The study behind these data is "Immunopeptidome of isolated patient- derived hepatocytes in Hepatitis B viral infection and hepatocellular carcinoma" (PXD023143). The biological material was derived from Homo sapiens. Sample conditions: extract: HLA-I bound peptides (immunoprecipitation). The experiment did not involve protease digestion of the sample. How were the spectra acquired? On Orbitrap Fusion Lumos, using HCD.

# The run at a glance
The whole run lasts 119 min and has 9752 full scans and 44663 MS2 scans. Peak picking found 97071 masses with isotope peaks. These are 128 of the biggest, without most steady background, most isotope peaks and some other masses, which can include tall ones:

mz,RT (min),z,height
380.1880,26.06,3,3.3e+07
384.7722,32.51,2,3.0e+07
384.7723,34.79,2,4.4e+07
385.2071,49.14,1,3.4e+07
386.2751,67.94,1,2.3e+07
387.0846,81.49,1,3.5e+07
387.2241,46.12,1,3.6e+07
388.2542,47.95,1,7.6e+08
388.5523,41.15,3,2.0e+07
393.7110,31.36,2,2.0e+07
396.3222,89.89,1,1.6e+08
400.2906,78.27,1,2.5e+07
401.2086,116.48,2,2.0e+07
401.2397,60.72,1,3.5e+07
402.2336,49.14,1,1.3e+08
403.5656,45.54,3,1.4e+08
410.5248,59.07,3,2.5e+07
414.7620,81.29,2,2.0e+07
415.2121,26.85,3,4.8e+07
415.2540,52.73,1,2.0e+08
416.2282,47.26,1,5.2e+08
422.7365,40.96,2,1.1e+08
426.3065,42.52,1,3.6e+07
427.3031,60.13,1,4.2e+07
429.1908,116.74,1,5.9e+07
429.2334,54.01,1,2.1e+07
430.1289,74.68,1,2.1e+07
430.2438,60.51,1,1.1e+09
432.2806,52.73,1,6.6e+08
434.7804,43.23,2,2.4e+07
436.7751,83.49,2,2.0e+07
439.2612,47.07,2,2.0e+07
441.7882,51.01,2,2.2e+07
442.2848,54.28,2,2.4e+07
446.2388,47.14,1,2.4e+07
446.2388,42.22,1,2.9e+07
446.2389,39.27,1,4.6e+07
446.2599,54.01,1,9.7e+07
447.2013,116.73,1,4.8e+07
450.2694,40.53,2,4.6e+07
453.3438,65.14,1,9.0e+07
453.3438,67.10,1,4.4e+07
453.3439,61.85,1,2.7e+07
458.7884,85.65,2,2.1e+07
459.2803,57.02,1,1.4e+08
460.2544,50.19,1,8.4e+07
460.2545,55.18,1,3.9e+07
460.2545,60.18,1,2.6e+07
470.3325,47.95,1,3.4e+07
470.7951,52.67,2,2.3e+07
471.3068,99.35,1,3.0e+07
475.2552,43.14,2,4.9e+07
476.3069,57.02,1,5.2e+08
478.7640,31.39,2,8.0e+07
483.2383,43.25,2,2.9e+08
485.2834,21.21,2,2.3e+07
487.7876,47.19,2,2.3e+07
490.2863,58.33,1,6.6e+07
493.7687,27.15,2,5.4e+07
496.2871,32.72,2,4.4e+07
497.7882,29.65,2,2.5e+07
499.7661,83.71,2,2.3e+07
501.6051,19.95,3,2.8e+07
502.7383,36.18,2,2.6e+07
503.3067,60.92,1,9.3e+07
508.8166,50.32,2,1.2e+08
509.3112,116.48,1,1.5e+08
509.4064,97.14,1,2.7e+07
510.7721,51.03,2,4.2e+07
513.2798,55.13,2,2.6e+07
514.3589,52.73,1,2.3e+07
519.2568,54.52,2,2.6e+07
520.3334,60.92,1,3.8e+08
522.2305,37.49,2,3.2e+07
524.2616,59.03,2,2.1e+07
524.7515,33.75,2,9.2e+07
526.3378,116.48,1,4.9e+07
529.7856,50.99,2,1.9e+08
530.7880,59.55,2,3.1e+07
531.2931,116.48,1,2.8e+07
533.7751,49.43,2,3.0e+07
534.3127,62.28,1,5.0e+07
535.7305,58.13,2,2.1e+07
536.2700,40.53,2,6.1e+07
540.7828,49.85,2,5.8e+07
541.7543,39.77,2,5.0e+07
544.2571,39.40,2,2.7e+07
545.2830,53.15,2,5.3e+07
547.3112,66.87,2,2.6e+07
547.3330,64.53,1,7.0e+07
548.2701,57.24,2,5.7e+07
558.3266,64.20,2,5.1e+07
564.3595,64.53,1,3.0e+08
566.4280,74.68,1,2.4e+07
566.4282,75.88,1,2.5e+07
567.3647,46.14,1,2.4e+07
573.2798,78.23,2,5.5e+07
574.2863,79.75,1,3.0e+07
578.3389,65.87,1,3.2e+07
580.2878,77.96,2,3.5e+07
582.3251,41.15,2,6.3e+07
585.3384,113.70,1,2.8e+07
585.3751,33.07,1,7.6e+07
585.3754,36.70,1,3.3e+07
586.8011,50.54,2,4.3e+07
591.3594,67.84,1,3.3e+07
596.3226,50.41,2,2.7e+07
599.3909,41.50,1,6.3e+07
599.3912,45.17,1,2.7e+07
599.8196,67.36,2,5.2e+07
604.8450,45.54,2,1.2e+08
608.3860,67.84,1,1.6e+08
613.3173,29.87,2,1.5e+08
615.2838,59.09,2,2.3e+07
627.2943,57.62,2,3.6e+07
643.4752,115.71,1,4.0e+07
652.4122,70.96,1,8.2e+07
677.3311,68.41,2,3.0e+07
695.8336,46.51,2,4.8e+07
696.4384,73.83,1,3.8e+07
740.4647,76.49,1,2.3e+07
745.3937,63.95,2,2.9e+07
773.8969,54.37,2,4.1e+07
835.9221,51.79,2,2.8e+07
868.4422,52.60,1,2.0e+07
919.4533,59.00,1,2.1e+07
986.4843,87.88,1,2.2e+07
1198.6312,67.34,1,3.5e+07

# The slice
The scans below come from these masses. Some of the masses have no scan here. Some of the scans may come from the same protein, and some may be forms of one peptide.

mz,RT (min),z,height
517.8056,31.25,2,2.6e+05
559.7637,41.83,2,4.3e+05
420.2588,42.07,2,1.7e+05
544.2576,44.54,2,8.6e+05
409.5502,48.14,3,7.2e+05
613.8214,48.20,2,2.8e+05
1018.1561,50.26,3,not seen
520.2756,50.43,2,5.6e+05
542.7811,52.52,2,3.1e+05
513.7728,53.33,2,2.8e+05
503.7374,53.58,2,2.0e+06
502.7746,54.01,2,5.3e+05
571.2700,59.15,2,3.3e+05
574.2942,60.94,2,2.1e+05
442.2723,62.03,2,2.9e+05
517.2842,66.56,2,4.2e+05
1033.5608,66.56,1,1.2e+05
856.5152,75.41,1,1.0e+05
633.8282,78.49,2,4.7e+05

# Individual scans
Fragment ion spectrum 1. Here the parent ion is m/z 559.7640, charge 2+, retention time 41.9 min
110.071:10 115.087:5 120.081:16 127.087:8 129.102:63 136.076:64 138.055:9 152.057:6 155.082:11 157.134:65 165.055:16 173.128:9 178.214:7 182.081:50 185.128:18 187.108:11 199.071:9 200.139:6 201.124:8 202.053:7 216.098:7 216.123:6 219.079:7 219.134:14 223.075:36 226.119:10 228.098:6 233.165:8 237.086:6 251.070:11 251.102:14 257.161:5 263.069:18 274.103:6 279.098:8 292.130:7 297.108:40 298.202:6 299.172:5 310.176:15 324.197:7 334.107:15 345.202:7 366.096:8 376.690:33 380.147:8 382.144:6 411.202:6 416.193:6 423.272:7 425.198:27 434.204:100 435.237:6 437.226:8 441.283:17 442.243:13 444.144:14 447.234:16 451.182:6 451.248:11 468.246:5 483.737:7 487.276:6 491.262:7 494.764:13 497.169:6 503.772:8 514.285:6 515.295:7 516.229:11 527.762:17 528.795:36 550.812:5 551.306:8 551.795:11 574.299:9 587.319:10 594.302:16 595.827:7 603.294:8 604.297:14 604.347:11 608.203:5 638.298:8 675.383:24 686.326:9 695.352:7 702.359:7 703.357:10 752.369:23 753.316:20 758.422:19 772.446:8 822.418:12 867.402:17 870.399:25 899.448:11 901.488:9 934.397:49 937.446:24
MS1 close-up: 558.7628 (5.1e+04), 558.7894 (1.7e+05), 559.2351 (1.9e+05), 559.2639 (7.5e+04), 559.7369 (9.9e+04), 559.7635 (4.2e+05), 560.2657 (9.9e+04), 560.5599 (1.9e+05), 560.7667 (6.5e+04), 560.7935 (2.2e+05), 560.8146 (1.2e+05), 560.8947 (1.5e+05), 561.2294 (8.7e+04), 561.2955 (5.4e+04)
First choice: ALKQYAM[Oxidation]DY
Confidence: secure, 99%
Source protein: Interferon-induced protein with tetratricopeptide repeats 3 (IFIT3, O14879)
Fragment annotation: immonium Y at 136.076, a2 at 157.134, y1 at 182.081, b2 at 185.128, y2-18 at 279.098, y2 at 297.108, internal AM[Oxidation]D at 334.107, y3-64 at 380.147, internal YAM[Oxidation] at 382.144, b4-18 at 423.272, b4 at 441.283, y3 at 444.144, y4-64 at 451.182, internal KQYA at 491.262, y4-18 at 497.169, precursor-64(2+) at 527.762, b5-17 at 587.319, b5 at 604.347, b6 at 675.383, b7-64 at 758.422, b7 at 822.418, y7-64 at 870.399, y7 at 934.397, b8 at 937.446

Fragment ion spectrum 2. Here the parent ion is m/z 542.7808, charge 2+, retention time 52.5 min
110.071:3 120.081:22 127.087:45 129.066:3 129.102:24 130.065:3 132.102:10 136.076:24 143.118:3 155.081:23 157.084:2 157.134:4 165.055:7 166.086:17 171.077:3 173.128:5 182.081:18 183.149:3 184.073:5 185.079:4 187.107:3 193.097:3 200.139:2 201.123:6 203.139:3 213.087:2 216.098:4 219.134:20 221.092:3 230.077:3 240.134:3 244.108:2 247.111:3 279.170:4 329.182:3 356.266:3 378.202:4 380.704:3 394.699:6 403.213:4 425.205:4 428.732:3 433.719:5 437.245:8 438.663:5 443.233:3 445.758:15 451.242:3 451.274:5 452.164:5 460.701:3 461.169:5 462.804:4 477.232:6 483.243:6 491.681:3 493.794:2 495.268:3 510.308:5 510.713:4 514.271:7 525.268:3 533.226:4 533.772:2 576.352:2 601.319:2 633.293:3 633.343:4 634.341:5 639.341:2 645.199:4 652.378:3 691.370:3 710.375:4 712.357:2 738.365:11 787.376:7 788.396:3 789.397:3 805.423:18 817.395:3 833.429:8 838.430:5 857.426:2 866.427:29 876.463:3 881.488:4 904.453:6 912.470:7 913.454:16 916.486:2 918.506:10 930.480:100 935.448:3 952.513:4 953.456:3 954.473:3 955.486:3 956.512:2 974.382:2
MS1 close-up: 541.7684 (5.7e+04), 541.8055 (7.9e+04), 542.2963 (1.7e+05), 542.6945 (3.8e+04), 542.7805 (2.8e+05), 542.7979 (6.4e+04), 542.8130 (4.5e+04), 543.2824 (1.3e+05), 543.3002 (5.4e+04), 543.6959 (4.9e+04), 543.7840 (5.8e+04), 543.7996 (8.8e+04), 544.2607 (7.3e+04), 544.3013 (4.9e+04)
First choice: GPPSRGWQSL
Confidence: secure, 99%
Source protein: Hydroxyproline dehydrogenase (PRODH2, Q9UF12)
Fragment annotation: a2 at 127.087, y1 at 132.102, b2 at 155.081, y2-18 at 201.123, internal QS at 216.098, y2 at 219.134, internal GW at 244.108, y3-18 at 329.182, b8-17(2+) at 425.205, b8(2+) at 433.719, b9(2+) at 477.232, b5 at 495.268, y9(2+) at 514.271, precursor-18(2+) at 533.772, a7 at 710.375, internal PSRGWQ at 712.357, b7 at 738.365, y7 at 833.429, a8 at 838.430, b8 at 866.427, y8-18 at 912.470, y8-17 at 913.454, y8 at 930.480, b9-18 at 935.448, b9 at 953.456

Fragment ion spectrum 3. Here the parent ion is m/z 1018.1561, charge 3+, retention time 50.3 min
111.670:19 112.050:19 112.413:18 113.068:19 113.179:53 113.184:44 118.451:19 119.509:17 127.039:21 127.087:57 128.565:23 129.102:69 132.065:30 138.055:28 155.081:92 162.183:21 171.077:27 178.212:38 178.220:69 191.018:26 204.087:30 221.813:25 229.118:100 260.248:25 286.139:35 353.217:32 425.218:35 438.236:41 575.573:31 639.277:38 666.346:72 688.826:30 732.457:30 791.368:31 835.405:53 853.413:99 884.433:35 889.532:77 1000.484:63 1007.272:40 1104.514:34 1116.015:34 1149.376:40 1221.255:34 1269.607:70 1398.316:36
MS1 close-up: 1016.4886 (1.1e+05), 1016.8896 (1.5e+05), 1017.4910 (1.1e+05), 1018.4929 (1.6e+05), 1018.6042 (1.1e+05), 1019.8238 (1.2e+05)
First choice: no peptide assigned

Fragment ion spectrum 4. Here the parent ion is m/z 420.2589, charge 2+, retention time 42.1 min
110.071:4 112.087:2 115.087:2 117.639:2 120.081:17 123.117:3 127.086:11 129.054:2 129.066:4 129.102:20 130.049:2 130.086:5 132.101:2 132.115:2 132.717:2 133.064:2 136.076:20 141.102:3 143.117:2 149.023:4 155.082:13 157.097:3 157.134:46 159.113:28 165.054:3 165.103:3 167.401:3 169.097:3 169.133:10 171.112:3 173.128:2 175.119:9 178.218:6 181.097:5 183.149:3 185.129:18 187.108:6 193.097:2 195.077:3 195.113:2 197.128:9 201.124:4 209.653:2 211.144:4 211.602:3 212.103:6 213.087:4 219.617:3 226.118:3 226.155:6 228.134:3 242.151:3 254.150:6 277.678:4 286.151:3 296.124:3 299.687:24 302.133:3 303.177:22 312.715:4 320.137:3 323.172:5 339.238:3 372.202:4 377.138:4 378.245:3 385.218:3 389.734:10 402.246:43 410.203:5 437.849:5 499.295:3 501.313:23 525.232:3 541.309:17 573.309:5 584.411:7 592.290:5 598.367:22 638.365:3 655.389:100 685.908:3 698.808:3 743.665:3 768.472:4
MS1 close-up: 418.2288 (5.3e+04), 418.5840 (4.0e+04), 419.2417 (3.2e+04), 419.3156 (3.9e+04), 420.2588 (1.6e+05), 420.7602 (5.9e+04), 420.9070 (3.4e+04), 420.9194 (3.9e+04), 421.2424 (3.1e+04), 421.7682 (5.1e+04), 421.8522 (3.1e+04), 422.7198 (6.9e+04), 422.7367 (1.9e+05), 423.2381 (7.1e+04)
First choice: ALGPVVGAR
Confidence: secure, 99%
Source protein: Zinc finger protein 213 (ZNF213, O14771)
Fragment annotation: immonium R-17 at 112.087, internal GP-28 at 127.086, internal GA at 129.066, internal VG-28 at 129.102, internal LG-28 at 143.117, internal GP at 155.082, internal VG at 157.097, a2 at 157.134, internal PV-28 at 169.133, internal LG at 171.112, y1 at 175.119, b2 at 185.129, internal PV at 197.128, internal VGA at 228.134, b3 at 242.151, internal GPV at 254.150, y3-17 at 286.151, y6(2+) at 299.687, y3 at 303.177, y4-17 at 385.218, y4 at 402.246, y5 at 501.313, y6 at 598.367, y7-17 at 638.365, y7 at 655.389, y8 at 768.472

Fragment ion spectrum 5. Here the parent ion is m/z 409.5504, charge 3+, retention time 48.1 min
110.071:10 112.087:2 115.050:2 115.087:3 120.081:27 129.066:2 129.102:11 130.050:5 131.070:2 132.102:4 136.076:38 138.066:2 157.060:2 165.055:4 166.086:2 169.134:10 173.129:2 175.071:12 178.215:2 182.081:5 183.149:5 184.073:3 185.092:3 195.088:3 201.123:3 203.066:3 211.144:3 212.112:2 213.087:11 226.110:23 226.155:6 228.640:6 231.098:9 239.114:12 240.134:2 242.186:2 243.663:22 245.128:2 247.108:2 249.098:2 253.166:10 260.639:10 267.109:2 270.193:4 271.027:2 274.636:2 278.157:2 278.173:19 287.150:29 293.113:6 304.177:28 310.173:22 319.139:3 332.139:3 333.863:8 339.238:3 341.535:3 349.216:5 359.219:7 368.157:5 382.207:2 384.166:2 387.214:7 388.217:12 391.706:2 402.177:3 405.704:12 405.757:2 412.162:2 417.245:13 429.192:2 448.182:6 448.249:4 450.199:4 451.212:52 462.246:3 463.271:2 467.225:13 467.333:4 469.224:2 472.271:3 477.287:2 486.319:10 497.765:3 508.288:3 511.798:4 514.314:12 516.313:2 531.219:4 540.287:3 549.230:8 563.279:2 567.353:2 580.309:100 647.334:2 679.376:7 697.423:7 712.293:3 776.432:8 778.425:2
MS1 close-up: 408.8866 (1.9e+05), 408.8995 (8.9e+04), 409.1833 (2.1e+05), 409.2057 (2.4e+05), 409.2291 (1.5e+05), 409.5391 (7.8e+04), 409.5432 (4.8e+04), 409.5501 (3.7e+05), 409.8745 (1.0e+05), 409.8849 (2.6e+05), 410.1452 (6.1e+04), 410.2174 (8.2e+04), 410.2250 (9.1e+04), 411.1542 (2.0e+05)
First choice: FRM[Oxidation]PVLREY
Confidence: secure, 99%
Source protein: Diacylglycerol O-acyltransferase 2 (DGAT2, Q96PD7)
Fragment annotation: immonium R-17 at 112.087, immonium F at 120.081, immonium Y at 136.076, y1 at 182.081, b3(2+) at 226.110, internal LR at 270.193, b4(2+) at 274.636, b2-17 at 287.150, y2-18 at 293.113, b2 at 304.177, b3-64 at 387.214, precursor-64(3+) at 388.217, y3-17 at 450.199, b3 at 451.212, y3 at 467.225, y8-64(2+) at 508.288, y8(2+) at 540.287, y4-17 at 563.279, y4 at 580.309, b5 at 647.334, y5 at 679.376, y6 at 776.432
Probable co-eluting peptide: FRPLYTHEY (3+), giving y3 at 448.182, b4 at 514.314, y4 at 549.230, y5 at 712.293, b6 at 778.425

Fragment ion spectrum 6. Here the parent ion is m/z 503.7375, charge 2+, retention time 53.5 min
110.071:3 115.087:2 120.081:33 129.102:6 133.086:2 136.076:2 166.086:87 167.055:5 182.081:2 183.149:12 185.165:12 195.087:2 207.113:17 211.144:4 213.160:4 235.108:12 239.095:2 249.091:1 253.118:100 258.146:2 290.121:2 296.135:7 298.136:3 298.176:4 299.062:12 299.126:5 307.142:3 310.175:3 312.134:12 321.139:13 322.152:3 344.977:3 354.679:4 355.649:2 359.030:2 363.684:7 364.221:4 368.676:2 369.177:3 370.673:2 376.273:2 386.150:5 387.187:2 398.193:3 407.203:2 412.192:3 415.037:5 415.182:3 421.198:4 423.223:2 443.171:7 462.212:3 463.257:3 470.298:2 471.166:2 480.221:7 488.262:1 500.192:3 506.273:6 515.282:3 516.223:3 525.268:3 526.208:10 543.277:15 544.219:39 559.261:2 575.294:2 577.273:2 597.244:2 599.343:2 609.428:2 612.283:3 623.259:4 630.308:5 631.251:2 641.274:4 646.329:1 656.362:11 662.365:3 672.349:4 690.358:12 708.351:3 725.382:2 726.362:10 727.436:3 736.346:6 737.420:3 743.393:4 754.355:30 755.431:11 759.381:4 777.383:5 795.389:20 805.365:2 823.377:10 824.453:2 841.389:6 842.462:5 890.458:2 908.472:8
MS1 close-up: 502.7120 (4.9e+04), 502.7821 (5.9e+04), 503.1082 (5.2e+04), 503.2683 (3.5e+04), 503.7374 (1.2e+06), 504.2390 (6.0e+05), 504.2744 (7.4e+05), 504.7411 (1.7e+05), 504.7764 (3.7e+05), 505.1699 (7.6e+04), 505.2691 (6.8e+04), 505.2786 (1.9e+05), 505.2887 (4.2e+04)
First choice: TM[Oxidation]HGTPISF
Confidence: secure, 99%
Source protein: Stabilin-1 (STAB1, Q9NY15)
Fragment annotation: immonium H at 110.071, immonium F at 120.081, y1 at 166.086, internal PI-28 at 183.149, internal HG at 195.087, internal PI at 211.144, y2-18 at 235.108, b2 at 249.091, y2 at 253.118, internal HGT at 296.135, internal PIS at 298.176, b6-18(2+) at 312.134, b6(2+) at 321.139, b3-64 at 322.152, b7-18(2+) at 368.676, b3 at 386.150, b8-18(2+) at 412.192, b8(2+) at 421.198, b4 at 443.171, y4 at 463.257, b5-64 at 480.221, a5 at 516.223, b5-18 at 526.208, b5 at 544.219, b6-64 at 577.273, b6-18 at 623.259, b6 at 641.274, b7-64 at 690.358, a7 at 726.362, b7-18 at 736.346, b7 at 754.355, b8-18 at 823.377, b8 at 841.389
Probable co-eluting peptide: VLKEEGVSF (2+), giving b2 at 213.160, b4 at 470.298, b5 at 599.343, b6 at 656.362, b7 at 755.431, y7 at 795.389, b8 at 842.462, y8 at 908.472

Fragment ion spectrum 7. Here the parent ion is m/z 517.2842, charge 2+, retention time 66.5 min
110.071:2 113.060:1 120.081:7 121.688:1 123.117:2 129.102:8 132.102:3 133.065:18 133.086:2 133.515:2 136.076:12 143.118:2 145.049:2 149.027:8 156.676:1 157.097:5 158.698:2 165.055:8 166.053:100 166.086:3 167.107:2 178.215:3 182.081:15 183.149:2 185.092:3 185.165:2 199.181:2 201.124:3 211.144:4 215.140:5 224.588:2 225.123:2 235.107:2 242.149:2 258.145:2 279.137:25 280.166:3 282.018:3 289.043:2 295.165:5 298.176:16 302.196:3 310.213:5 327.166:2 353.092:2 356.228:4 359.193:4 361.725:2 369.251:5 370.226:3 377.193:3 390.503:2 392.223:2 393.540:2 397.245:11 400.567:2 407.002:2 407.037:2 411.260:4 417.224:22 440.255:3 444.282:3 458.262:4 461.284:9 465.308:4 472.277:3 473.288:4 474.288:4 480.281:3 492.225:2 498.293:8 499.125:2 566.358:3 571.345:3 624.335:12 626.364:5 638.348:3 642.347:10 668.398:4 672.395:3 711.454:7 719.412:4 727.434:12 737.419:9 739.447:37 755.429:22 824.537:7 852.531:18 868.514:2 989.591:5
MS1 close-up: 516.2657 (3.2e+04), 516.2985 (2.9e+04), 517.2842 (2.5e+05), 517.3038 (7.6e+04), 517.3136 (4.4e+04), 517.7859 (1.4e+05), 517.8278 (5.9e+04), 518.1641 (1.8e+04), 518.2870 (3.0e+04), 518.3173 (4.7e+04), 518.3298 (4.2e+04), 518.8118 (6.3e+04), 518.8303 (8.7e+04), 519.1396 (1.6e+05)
First choice: SPIVTSGLIM[Oxidation]
Confidence: secure, 99%
Source protein: Protein transport protein Sec61 subunit alpha isoform 1 (SEC61A1, P61619) (or a close relative)
Fragment annotation: a2 at 157.097, y1 at 166.053, b2 at 185.092, y2-64 at 215.140, internal SGL at 258.145, y2 at 279.137, b3-18 at 280.166, b3 at 298.176, internal PIV at 310.213, internal TSGL at 359.193, a4 at 369.251, y3 at 392.223, b4 at 397.245, internal PIVT at 411.260, y5-64 at 472.277, b5-18 at 480.281, b5 at 498.293, b7-18 at 624.335, b7 at 642.347, y7-64 at 672.395, a8 at 727.434, b8-18 at 737.419, b8 at 755.429, b9 at 868.514

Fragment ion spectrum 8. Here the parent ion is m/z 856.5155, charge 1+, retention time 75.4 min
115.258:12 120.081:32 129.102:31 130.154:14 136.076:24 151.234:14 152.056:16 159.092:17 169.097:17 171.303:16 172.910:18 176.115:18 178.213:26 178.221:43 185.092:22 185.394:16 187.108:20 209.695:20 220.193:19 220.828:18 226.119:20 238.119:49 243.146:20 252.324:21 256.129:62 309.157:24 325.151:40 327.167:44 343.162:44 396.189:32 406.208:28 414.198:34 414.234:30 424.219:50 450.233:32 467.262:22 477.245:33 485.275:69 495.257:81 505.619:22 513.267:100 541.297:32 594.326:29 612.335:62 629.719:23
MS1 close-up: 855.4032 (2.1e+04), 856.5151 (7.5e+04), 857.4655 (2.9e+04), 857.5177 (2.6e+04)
First choice: APSASVVLL
Confidence: probable, 95%
Source protein: UBX domain-containing protein 4 (UBXN4, Q92575)
Fragment annotation: b2 at 169.097, b3 at 256.129, b4-18 at 309.157, b4 at 327.167, internal PSAS at 343.162, b5-18 at 396.189, b5 at 414.198, a6 at 485.275, b6-18 at 495.257, b6 at 513.267, internal PSASVV at 541.297, b7-18 at 594.326, b7 at 612.335

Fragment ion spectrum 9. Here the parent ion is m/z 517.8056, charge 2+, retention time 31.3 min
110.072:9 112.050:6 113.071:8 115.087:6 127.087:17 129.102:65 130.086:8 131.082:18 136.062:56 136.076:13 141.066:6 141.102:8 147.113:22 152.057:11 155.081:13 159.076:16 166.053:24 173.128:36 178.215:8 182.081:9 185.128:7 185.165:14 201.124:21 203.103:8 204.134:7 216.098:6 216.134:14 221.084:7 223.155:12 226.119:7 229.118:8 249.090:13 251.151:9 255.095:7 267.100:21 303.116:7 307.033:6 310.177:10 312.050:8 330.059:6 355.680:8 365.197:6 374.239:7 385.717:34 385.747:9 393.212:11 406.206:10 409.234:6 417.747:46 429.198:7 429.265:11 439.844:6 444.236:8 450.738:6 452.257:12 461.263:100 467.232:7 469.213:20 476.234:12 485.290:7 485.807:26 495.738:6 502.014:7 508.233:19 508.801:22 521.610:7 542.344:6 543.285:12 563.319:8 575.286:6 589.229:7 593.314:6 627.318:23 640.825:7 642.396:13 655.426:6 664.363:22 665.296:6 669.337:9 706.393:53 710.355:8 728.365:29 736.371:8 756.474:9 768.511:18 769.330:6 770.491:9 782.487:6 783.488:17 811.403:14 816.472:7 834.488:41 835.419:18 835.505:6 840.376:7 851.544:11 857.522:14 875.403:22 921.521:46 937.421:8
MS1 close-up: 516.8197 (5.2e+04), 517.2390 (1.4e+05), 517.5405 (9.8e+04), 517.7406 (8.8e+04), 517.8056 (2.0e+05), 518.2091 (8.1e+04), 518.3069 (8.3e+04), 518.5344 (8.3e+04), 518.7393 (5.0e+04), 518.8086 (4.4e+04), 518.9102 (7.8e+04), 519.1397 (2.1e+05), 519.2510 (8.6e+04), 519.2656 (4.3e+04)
First choice: ISKGRILTM[Oxidation]
Confidence: secure, 99%
Source protein: Stabilin-1 (STAB1, Q9NY15)
Fragment annotation: y1 at 166.053, a2 at 173.128, b2 at 201.124, y2-64 at 203.103, y2-18 at 249.090, y2 at 267.100, y7-64(2+) at 385.747, y7-17(2+) at 409.234, y7(2+) at 417.747, y8-64(2+) at 429.265, y8-18(2+) at 452.257, y8(2+) at 461.263, precursor-64(2+) at 485.807, precursor-18(2+) at 508.801, b5 at 542.344, y6-64 at 642.396, b6 at 655.426, y6 at 706.393, b7 at 768.511, y7-64 at 770.491, y7-18 at 816.472, y7 at 834.488, b8-18 at 851.544, y8-64 at 857.522, y8 at 921.521

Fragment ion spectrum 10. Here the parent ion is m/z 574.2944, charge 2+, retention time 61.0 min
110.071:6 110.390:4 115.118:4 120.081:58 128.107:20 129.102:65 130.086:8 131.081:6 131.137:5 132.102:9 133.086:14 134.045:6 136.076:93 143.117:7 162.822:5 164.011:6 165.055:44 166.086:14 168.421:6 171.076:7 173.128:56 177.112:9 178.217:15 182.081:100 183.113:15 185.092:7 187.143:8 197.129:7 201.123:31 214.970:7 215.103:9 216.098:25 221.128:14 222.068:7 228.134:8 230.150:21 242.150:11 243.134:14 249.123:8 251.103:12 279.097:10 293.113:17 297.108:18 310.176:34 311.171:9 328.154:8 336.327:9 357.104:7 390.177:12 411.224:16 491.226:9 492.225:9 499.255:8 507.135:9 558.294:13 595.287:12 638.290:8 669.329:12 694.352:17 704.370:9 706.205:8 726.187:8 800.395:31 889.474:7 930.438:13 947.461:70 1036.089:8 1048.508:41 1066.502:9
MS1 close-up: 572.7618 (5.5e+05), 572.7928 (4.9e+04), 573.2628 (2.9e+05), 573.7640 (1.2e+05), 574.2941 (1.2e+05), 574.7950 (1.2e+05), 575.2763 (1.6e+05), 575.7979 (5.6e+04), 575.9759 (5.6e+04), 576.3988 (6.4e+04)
First choice: VTFNQFTKY
Confidence: secure, 99%
Source protein: Stabilin-1 (STAB1, Q9NY15)
Fragment annotation: immonium F at 120.081, immonium Y at 136.076, a2 at 173.128, y1 at 182.081, b2-18 at 183.113, b2 at 201.123, internal TF-28 at 221.128, internal TK at 230.150, internal TF at 249.123, y2 at 310.176, internal FNQ at 390.177, y3 at 411.224, internal TFNQ at 491.226, y4 at 558.294, y5-17 at 669.329, y6 at 800.395, y7-17 at 930.438, y7 at 947.461, y8 at 1048.508

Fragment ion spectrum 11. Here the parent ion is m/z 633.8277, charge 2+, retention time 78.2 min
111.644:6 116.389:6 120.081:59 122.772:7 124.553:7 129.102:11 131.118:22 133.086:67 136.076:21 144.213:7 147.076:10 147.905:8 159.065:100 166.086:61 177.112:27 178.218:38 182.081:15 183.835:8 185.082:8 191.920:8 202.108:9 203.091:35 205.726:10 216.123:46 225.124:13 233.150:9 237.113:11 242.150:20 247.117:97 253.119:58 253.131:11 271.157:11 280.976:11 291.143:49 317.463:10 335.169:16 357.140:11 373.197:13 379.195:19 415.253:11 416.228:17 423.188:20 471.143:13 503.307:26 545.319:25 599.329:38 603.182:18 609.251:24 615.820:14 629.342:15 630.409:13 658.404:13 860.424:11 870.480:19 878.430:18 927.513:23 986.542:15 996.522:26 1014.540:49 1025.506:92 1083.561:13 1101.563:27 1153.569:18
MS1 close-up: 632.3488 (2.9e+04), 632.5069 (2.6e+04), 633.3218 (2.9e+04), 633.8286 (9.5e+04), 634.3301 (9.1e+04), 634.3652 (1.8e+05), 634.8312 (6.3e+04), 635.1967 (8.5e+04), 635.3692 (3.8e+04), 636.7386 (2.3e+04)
First choice: IQFRLPDGSSF
Confidence: secure, 99%
Source protein: UBX domain-containing protein 4 (UBXN4, Q92575)
Fragment annotation: immonium F at 120.081, y1 at 166.086, b2-17 at 225.124, b2 at 242.150, y2 at 253.119, internal PDGS at 357.140, b4 at 545.319, y6 at 609.251, a5 at 630.409, b5 at 658.404, y8-18 at 860.424, b7 at 870.480, y8 at 878.430, b8 at 927.513, a9 at 986.542, b9-18 at 996.522, b9 at 1014.540, y9 at 1025.506, b10-18 at 1083.561, b10 at 1101.563, y10 at 1153.569

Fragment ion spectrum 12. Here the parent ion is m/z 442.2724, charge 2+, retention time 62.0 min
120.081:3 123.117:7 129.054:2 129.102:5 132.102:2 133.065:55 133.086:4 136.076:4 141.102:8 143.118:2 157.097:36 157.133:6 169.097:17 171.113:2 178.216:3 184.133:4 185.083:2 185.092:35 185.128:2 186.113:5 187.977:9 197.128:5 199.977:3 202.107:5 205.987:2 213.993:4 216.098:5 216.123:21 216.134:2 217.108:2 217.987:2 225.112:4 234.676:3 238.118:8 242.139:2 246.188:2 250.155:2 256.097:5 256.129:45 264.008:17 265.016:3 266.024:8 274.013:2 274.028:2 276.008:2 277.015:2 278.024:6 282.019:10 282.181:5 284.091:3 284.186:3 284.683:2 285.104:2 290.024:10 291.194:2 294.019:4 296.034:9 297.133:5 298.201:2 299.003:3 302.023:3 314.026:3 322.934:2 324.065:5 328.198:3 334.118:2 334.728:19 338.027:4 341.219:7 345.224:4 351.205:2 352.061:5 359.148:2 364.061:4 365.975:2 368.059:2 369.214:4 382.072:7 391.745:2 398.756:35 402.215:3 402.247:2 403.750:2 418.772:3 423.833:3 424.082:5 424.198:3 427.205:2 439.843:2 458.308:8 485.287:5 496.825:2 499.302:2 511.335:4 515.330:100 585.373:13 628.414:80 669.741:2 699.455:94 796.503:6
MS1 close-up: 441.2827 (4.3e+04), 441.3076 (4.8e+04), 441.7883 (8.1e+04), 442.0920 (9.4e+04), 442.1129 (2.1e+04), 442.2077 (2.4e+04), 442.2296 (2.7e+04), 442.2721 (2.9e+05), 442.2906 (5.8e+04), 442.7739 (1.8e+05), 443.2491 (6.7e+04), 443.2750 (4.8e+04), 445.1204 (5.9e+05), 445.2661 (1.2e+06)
First choice: SPALGLRGL
Confidence: secure, 99%
Source protein: Ras GTPase-activating-like protein IQGAP1 (IQGAP1, P46940)
Fragment annotation: y1 at 132.102, internal PA-28 at 141.102, a2 at 157.097, internal AL-28 at 157.133, internal PA at 169.097, y2-18 at 171.113, b2 at 185.092, internal AL at 185.128, b3-18 at 238.118, b3 at 256.129, internal PAL at 282.181, y3-17 at 328.198, a4 at 341.219, y3 at 345.224, b4-18 at 351.205, b4 at 369.214, y8(2+) at 398.756, y4 at 458.308, y5 at 515.330, y6 at 628.414, y7 at 699.455, y8 at 796.503

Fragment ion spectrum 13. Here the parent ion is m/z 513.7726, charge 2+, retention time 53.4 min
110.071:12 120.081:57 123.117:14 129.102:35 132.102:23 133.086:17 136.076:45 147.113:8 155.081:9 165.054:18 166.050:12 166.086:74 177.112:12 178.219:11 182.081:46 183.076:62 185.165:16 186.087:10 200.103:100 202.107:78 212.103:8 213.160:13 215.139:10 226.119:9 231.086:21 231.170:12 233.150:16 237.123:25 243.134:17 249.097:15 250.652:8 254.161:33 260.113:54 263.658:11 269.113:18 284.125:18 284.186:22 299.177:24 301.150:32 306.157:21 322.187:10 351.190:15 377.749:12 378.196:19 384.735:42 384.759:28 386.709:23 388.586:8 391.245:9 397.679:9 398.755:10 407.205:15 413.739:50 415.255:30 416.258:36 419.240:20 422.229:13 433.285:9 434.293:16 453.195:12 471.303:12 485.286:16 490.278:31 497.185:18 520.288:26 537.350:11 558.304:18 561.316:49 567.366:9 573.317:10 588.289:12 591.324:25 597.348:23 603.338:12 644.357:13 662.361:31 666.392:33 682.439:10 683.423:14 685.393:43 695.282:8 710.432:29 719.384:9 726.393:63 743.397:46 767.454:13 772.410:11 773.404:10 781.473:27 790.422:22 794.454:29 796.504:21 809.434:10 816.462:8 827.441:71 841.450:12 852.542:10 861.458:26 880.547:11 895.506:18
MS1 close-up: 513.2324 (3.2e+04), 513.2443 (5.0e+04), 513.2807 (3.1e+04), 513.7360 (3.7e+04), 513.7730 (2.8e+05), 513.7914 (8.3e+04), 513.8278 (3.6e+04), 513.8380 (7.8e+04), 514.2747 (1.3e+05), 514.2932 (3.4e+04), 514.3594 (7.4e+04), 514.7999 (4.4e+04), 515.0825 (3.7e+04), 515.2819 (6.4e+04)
First choice: AQTPAHIAAF
Confidence: secure, 99%
Source protein: Ankyrin repeat domain-containing protein 10 (ANKRD10, Q9NXR5)
Fragment annotation: immonium H at 110.071, immonium F at 120.081, y1 at 166.086, b2-17 at 183.076, b2 at 200.103, y2 at 237.123, b3-17 at 284.125, b3 at 301.150, internal PAH at 306.157, internal AHI at 322.187, b7-18(2+) at 351.190, b8-18(2+) at 386.709, internal TPAH at 407.205, internal PAHI at 419.240, b9-18(2+) at 422.229, internal PAHIA at 490.278, y5 at 558.304, internal PAHIAA at 561.316, b6-18 at 588.289, b7 at 719.384, y7 at 726.393, b8-18 at 772.410, b8 at 790.422, y8-18 at 809.434, y8 at 827.441, b9 at 861.458

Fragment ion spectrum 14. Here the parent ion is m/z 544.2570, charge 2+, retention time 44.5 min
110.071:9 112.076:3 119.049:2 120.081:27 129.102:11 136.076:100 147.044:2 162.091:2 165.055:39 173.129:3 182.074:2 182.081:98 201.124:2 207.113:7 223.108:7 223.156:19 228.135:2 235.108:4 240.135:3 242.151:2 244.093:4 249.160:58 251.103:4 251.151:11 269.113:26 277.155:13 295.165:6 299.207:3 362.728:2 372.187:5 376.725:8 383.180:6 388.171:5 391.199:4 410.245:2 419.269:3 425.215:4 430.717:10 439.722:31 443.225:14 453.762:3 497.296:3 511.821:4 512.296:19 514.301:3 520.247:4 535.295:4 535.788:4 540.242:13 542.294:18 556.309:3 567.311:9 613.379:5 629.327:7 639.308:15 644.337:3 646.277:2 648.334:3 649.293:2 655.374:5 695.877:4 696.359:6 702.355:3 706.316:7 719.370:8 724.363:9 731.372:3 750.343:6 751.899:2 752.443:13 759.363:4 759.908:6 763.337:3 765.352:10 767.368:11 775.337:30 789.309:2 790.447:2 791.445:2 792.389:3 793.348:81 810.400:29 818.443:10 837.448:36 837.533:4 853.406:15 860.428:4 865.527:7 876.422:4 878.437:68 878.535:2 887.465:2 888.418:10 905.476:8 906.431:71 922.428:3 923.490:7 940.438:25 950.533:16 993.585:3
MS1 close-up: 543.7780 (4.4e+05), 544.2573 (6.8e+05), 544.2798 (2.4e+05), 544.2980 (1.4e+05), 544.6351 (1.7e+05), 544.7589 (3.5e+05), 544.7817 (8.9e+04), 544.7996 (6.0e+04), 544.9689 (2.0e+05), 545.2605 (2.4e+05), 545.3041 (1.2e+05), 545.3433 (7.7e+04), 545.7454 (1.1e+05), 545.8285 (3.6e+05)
First choice: FSEREGSIY
Confidence: secure, 99%
Source protein: Stabilin-1 (STAB1, Q9NY15)
Fragment annotation: immonium F at 120.081, immonium Y at 136.076, internal SI-28 at 173.129, y1 at 182.081, internal SI at 201.124, a2 at 207.113, b2 at 235.108, y2 at 295.165, b7-18(2+) at 388.171, b4 at 520.247, b5 at 649.293, b6 at 706.316, y6 at 724.363, a7 at 765.352, b7-18 at 775.337, b7 at 793.348, y7 at 853.406, a8 at 878.437, b8-18 at 888.418, b8 at 906.431, y8-18 at 922.428, y8 at 940.438
Probable co-eluting peptide: YLNEKAVSY (2+), giving y2 at 269.113, b2 at 277.155, b3 at 391.199, y5 at 567.311, b5 at 648.334, y6 at 696.359, b6 at 719.370, y7 at 810.400, b7 at 818.443, b8 at 905.476, y8 at 923.490

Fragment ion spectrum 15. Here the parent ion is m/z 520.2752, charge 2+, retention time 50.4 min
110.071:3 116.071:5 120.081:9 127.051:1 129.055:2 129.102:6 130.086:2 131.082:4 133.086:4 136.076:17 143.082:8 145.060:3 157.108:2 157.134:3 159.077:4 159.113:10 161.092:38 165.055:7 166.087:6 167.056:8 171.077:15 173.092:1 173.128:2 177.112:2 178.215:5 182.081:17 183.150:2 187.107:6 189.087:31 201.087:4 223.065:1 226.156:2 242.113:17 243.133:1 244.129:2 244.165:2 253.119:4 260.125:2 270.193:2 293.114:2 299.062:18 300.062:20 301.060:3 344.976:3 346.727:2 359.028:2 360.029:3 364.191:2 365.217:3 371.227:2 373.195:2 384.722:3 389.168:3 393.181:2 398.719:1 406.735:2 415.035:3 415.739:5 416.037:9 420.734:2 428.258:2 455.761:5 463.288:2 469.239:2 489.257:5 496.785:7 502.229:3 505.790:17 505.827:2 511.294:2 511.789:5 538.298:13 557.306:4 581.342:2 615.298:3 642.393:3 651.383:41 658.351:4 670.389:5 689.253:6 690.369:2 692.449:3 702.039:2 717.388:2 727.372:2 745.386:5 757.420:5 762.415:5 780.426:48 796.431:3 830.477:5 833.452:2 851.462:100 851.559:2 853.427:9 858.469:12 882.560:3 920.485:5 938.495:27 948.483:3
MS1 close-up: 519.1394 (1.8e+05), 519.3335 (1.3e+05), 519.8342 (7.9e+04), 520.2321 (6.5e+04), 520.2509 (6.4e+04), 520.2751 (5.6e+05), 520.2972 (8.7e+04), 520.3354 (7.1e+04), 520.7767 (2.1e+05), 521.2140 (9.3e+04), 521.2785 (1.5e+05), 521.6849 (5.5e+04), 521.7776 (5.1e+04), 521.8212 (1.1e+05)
First choice: TSAEIRSLY
Confidence: secure, 99%
Source protein: Cadherin-19 (CDH19, Q9H159)
Fragment annotation: internal SA-28 at 131.082, immonium Y at 136.076, internal SA at 159.077, a2 at 161.092, b2-18 at 171.077, internal AE-28 at 173.092, y1 at 182.081, b2 at 189.087, internal AE at 201.087, b3-18 at 242.113, internal EI at 243.133, b3 at 260.125, internal IR at 270.193, b7(2+) at 373.195, b4 at 389.168, b8-18(2+) at 420.734, y4 at 538.298, y5 at 651.383, b6 at 658.351, a7 at 717.388, b7-18 at 727.372, b7 at 745.386, y6-18 at 762.415, y6 at 780.426, a8 at 830.477, y7-18 at 833.452, y7 at 851.462, b8 at 858.469, y8-18 at 920.485, y8 at 938.495

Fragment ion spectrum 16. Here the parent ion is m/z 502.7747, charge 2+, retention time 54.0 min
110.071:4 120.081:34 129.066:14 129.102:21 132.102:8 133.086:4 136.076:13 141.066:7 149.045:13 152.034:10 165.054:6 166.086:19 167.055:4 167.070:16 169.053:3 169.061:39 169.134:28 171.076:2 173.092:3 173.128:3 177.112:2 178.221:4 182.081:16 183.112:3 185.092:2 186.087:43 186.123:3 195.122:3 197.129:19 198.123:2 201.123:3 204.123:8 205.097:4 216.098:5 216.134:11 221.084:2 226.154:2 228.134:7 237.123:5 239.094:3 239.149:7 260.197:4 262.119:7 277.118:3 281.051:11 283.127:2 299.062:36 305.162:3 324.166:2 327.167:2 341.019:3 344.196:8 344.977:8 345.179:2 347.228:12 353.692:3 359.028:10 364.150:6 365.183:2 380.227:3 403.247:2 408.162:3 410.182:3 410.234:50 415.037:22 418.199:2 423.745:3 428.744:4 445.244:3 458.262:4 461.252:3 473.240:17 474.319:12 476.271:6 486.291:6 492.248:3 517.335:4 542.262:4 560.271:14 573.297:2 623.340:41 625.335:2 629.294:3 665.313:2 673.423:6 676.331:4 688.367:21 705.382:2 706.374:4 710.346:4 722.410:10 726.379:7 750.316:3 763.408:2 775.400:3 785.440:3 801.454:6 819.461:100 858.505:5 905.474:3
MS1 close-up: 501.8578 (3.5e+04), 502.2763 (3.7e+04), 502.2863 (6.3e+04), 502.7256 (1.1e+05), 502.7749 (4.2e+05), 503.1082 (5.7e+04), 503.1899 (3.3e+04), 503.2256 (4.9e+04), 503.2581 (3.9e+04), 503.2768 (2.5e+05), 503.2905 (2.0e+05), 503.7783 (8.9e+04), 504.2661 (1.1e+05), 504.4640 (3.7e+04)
First choice: GQPVFESKL
Confidence: secure, 99%
Source protein: GTPase IMAP family member 5 (GIMAP5, Q96F15)
Fragment annotation: immonium F at 120.081, y1 at 132.102, b2-17 at 169.061, b2 at 186.087, y2 at 260.197, internal ESK-18 at 327.167, internal PVF at 344.196, internal ESK at 345.179, y3 at 347.228, internal FES at 364.150, b4-17 at 365.183, y7(2+) at 410.234, y4-18 at 458.262, internal PVFE at 473.240, y4 at 476.271, internal FESK at 492.248, internal PVFES at 560.271, y5 at 623.340, internal PVFESK at 688.367, y6-17 at 705.382, y6 at 722.410, y7-18 at 801.454, y7 at 819.461

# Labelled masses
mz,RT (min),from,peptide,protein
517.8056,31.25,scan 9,ISKGRILTM[Oxidation],STAB1
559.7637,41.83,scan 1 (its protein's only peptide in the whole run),ALKQYAM[Oxidation]DY,IFIT3 (rests on one peptide)
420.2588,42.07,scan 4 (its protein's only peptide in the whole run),ALGPVVGAR,ZNF213 (rests on one peptide)
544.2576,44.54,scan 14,FSEREGSIY,STAB1
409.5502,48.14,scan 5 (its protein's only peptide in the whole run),FRM[Oxidation]PVLREY,DGAT2 (rests on one peptide)
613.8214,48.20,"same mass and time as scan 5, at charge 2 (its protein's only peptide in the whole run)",FRM[Oxidation]PVLREY,DGAT2 (rests on one peptide)
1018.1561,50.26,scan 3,no label,-
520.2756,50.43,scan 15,TSAEIRSLY,CDH19
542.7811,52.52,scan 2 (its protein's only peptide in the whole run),GPPSRGWQSL,PRODH2 (rests on one peptide)
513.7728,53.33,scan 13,AQTPAHIAAF,ANKRD10
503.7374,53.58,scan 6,TM[Oxidation]HGTPISF,STAB1
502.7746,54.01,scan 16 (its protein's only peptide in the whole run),GQPVFESKL,GIMAP5 (rests on one peptide)
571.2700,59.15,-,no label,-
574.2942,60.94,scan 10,VTFNQFTKY,STAB1
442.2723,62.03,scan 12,SPALGLRGL,IQGAP1
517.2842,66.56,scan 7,SPIVTSGLIM[Oxidation],SEC61A1 (or a close relative)
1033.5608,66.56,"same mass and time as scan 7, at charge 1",SPIVTSGLIM[Oxidation],SEC61A1 (or a close relative)
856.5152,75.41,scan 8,APSASVVLL,UBXN4
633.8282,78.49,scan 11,IQFRLPDGSSF,UBXN4

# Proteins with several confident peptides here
- Scans 6, 9, 10 and 14: 4 peptides of Stabilin-1 (STAB1, Q9NY15). These scans cover residues 453-461, 590-598, 1674-1682 and 1818-1826 of its 2570 residues.
- Scans 8 and 11: 2 peptides of UBX domain-containing protein 4 (UBXN4, Q92575). These scans cover residues 322-332 and 386-394 of its 508 residues.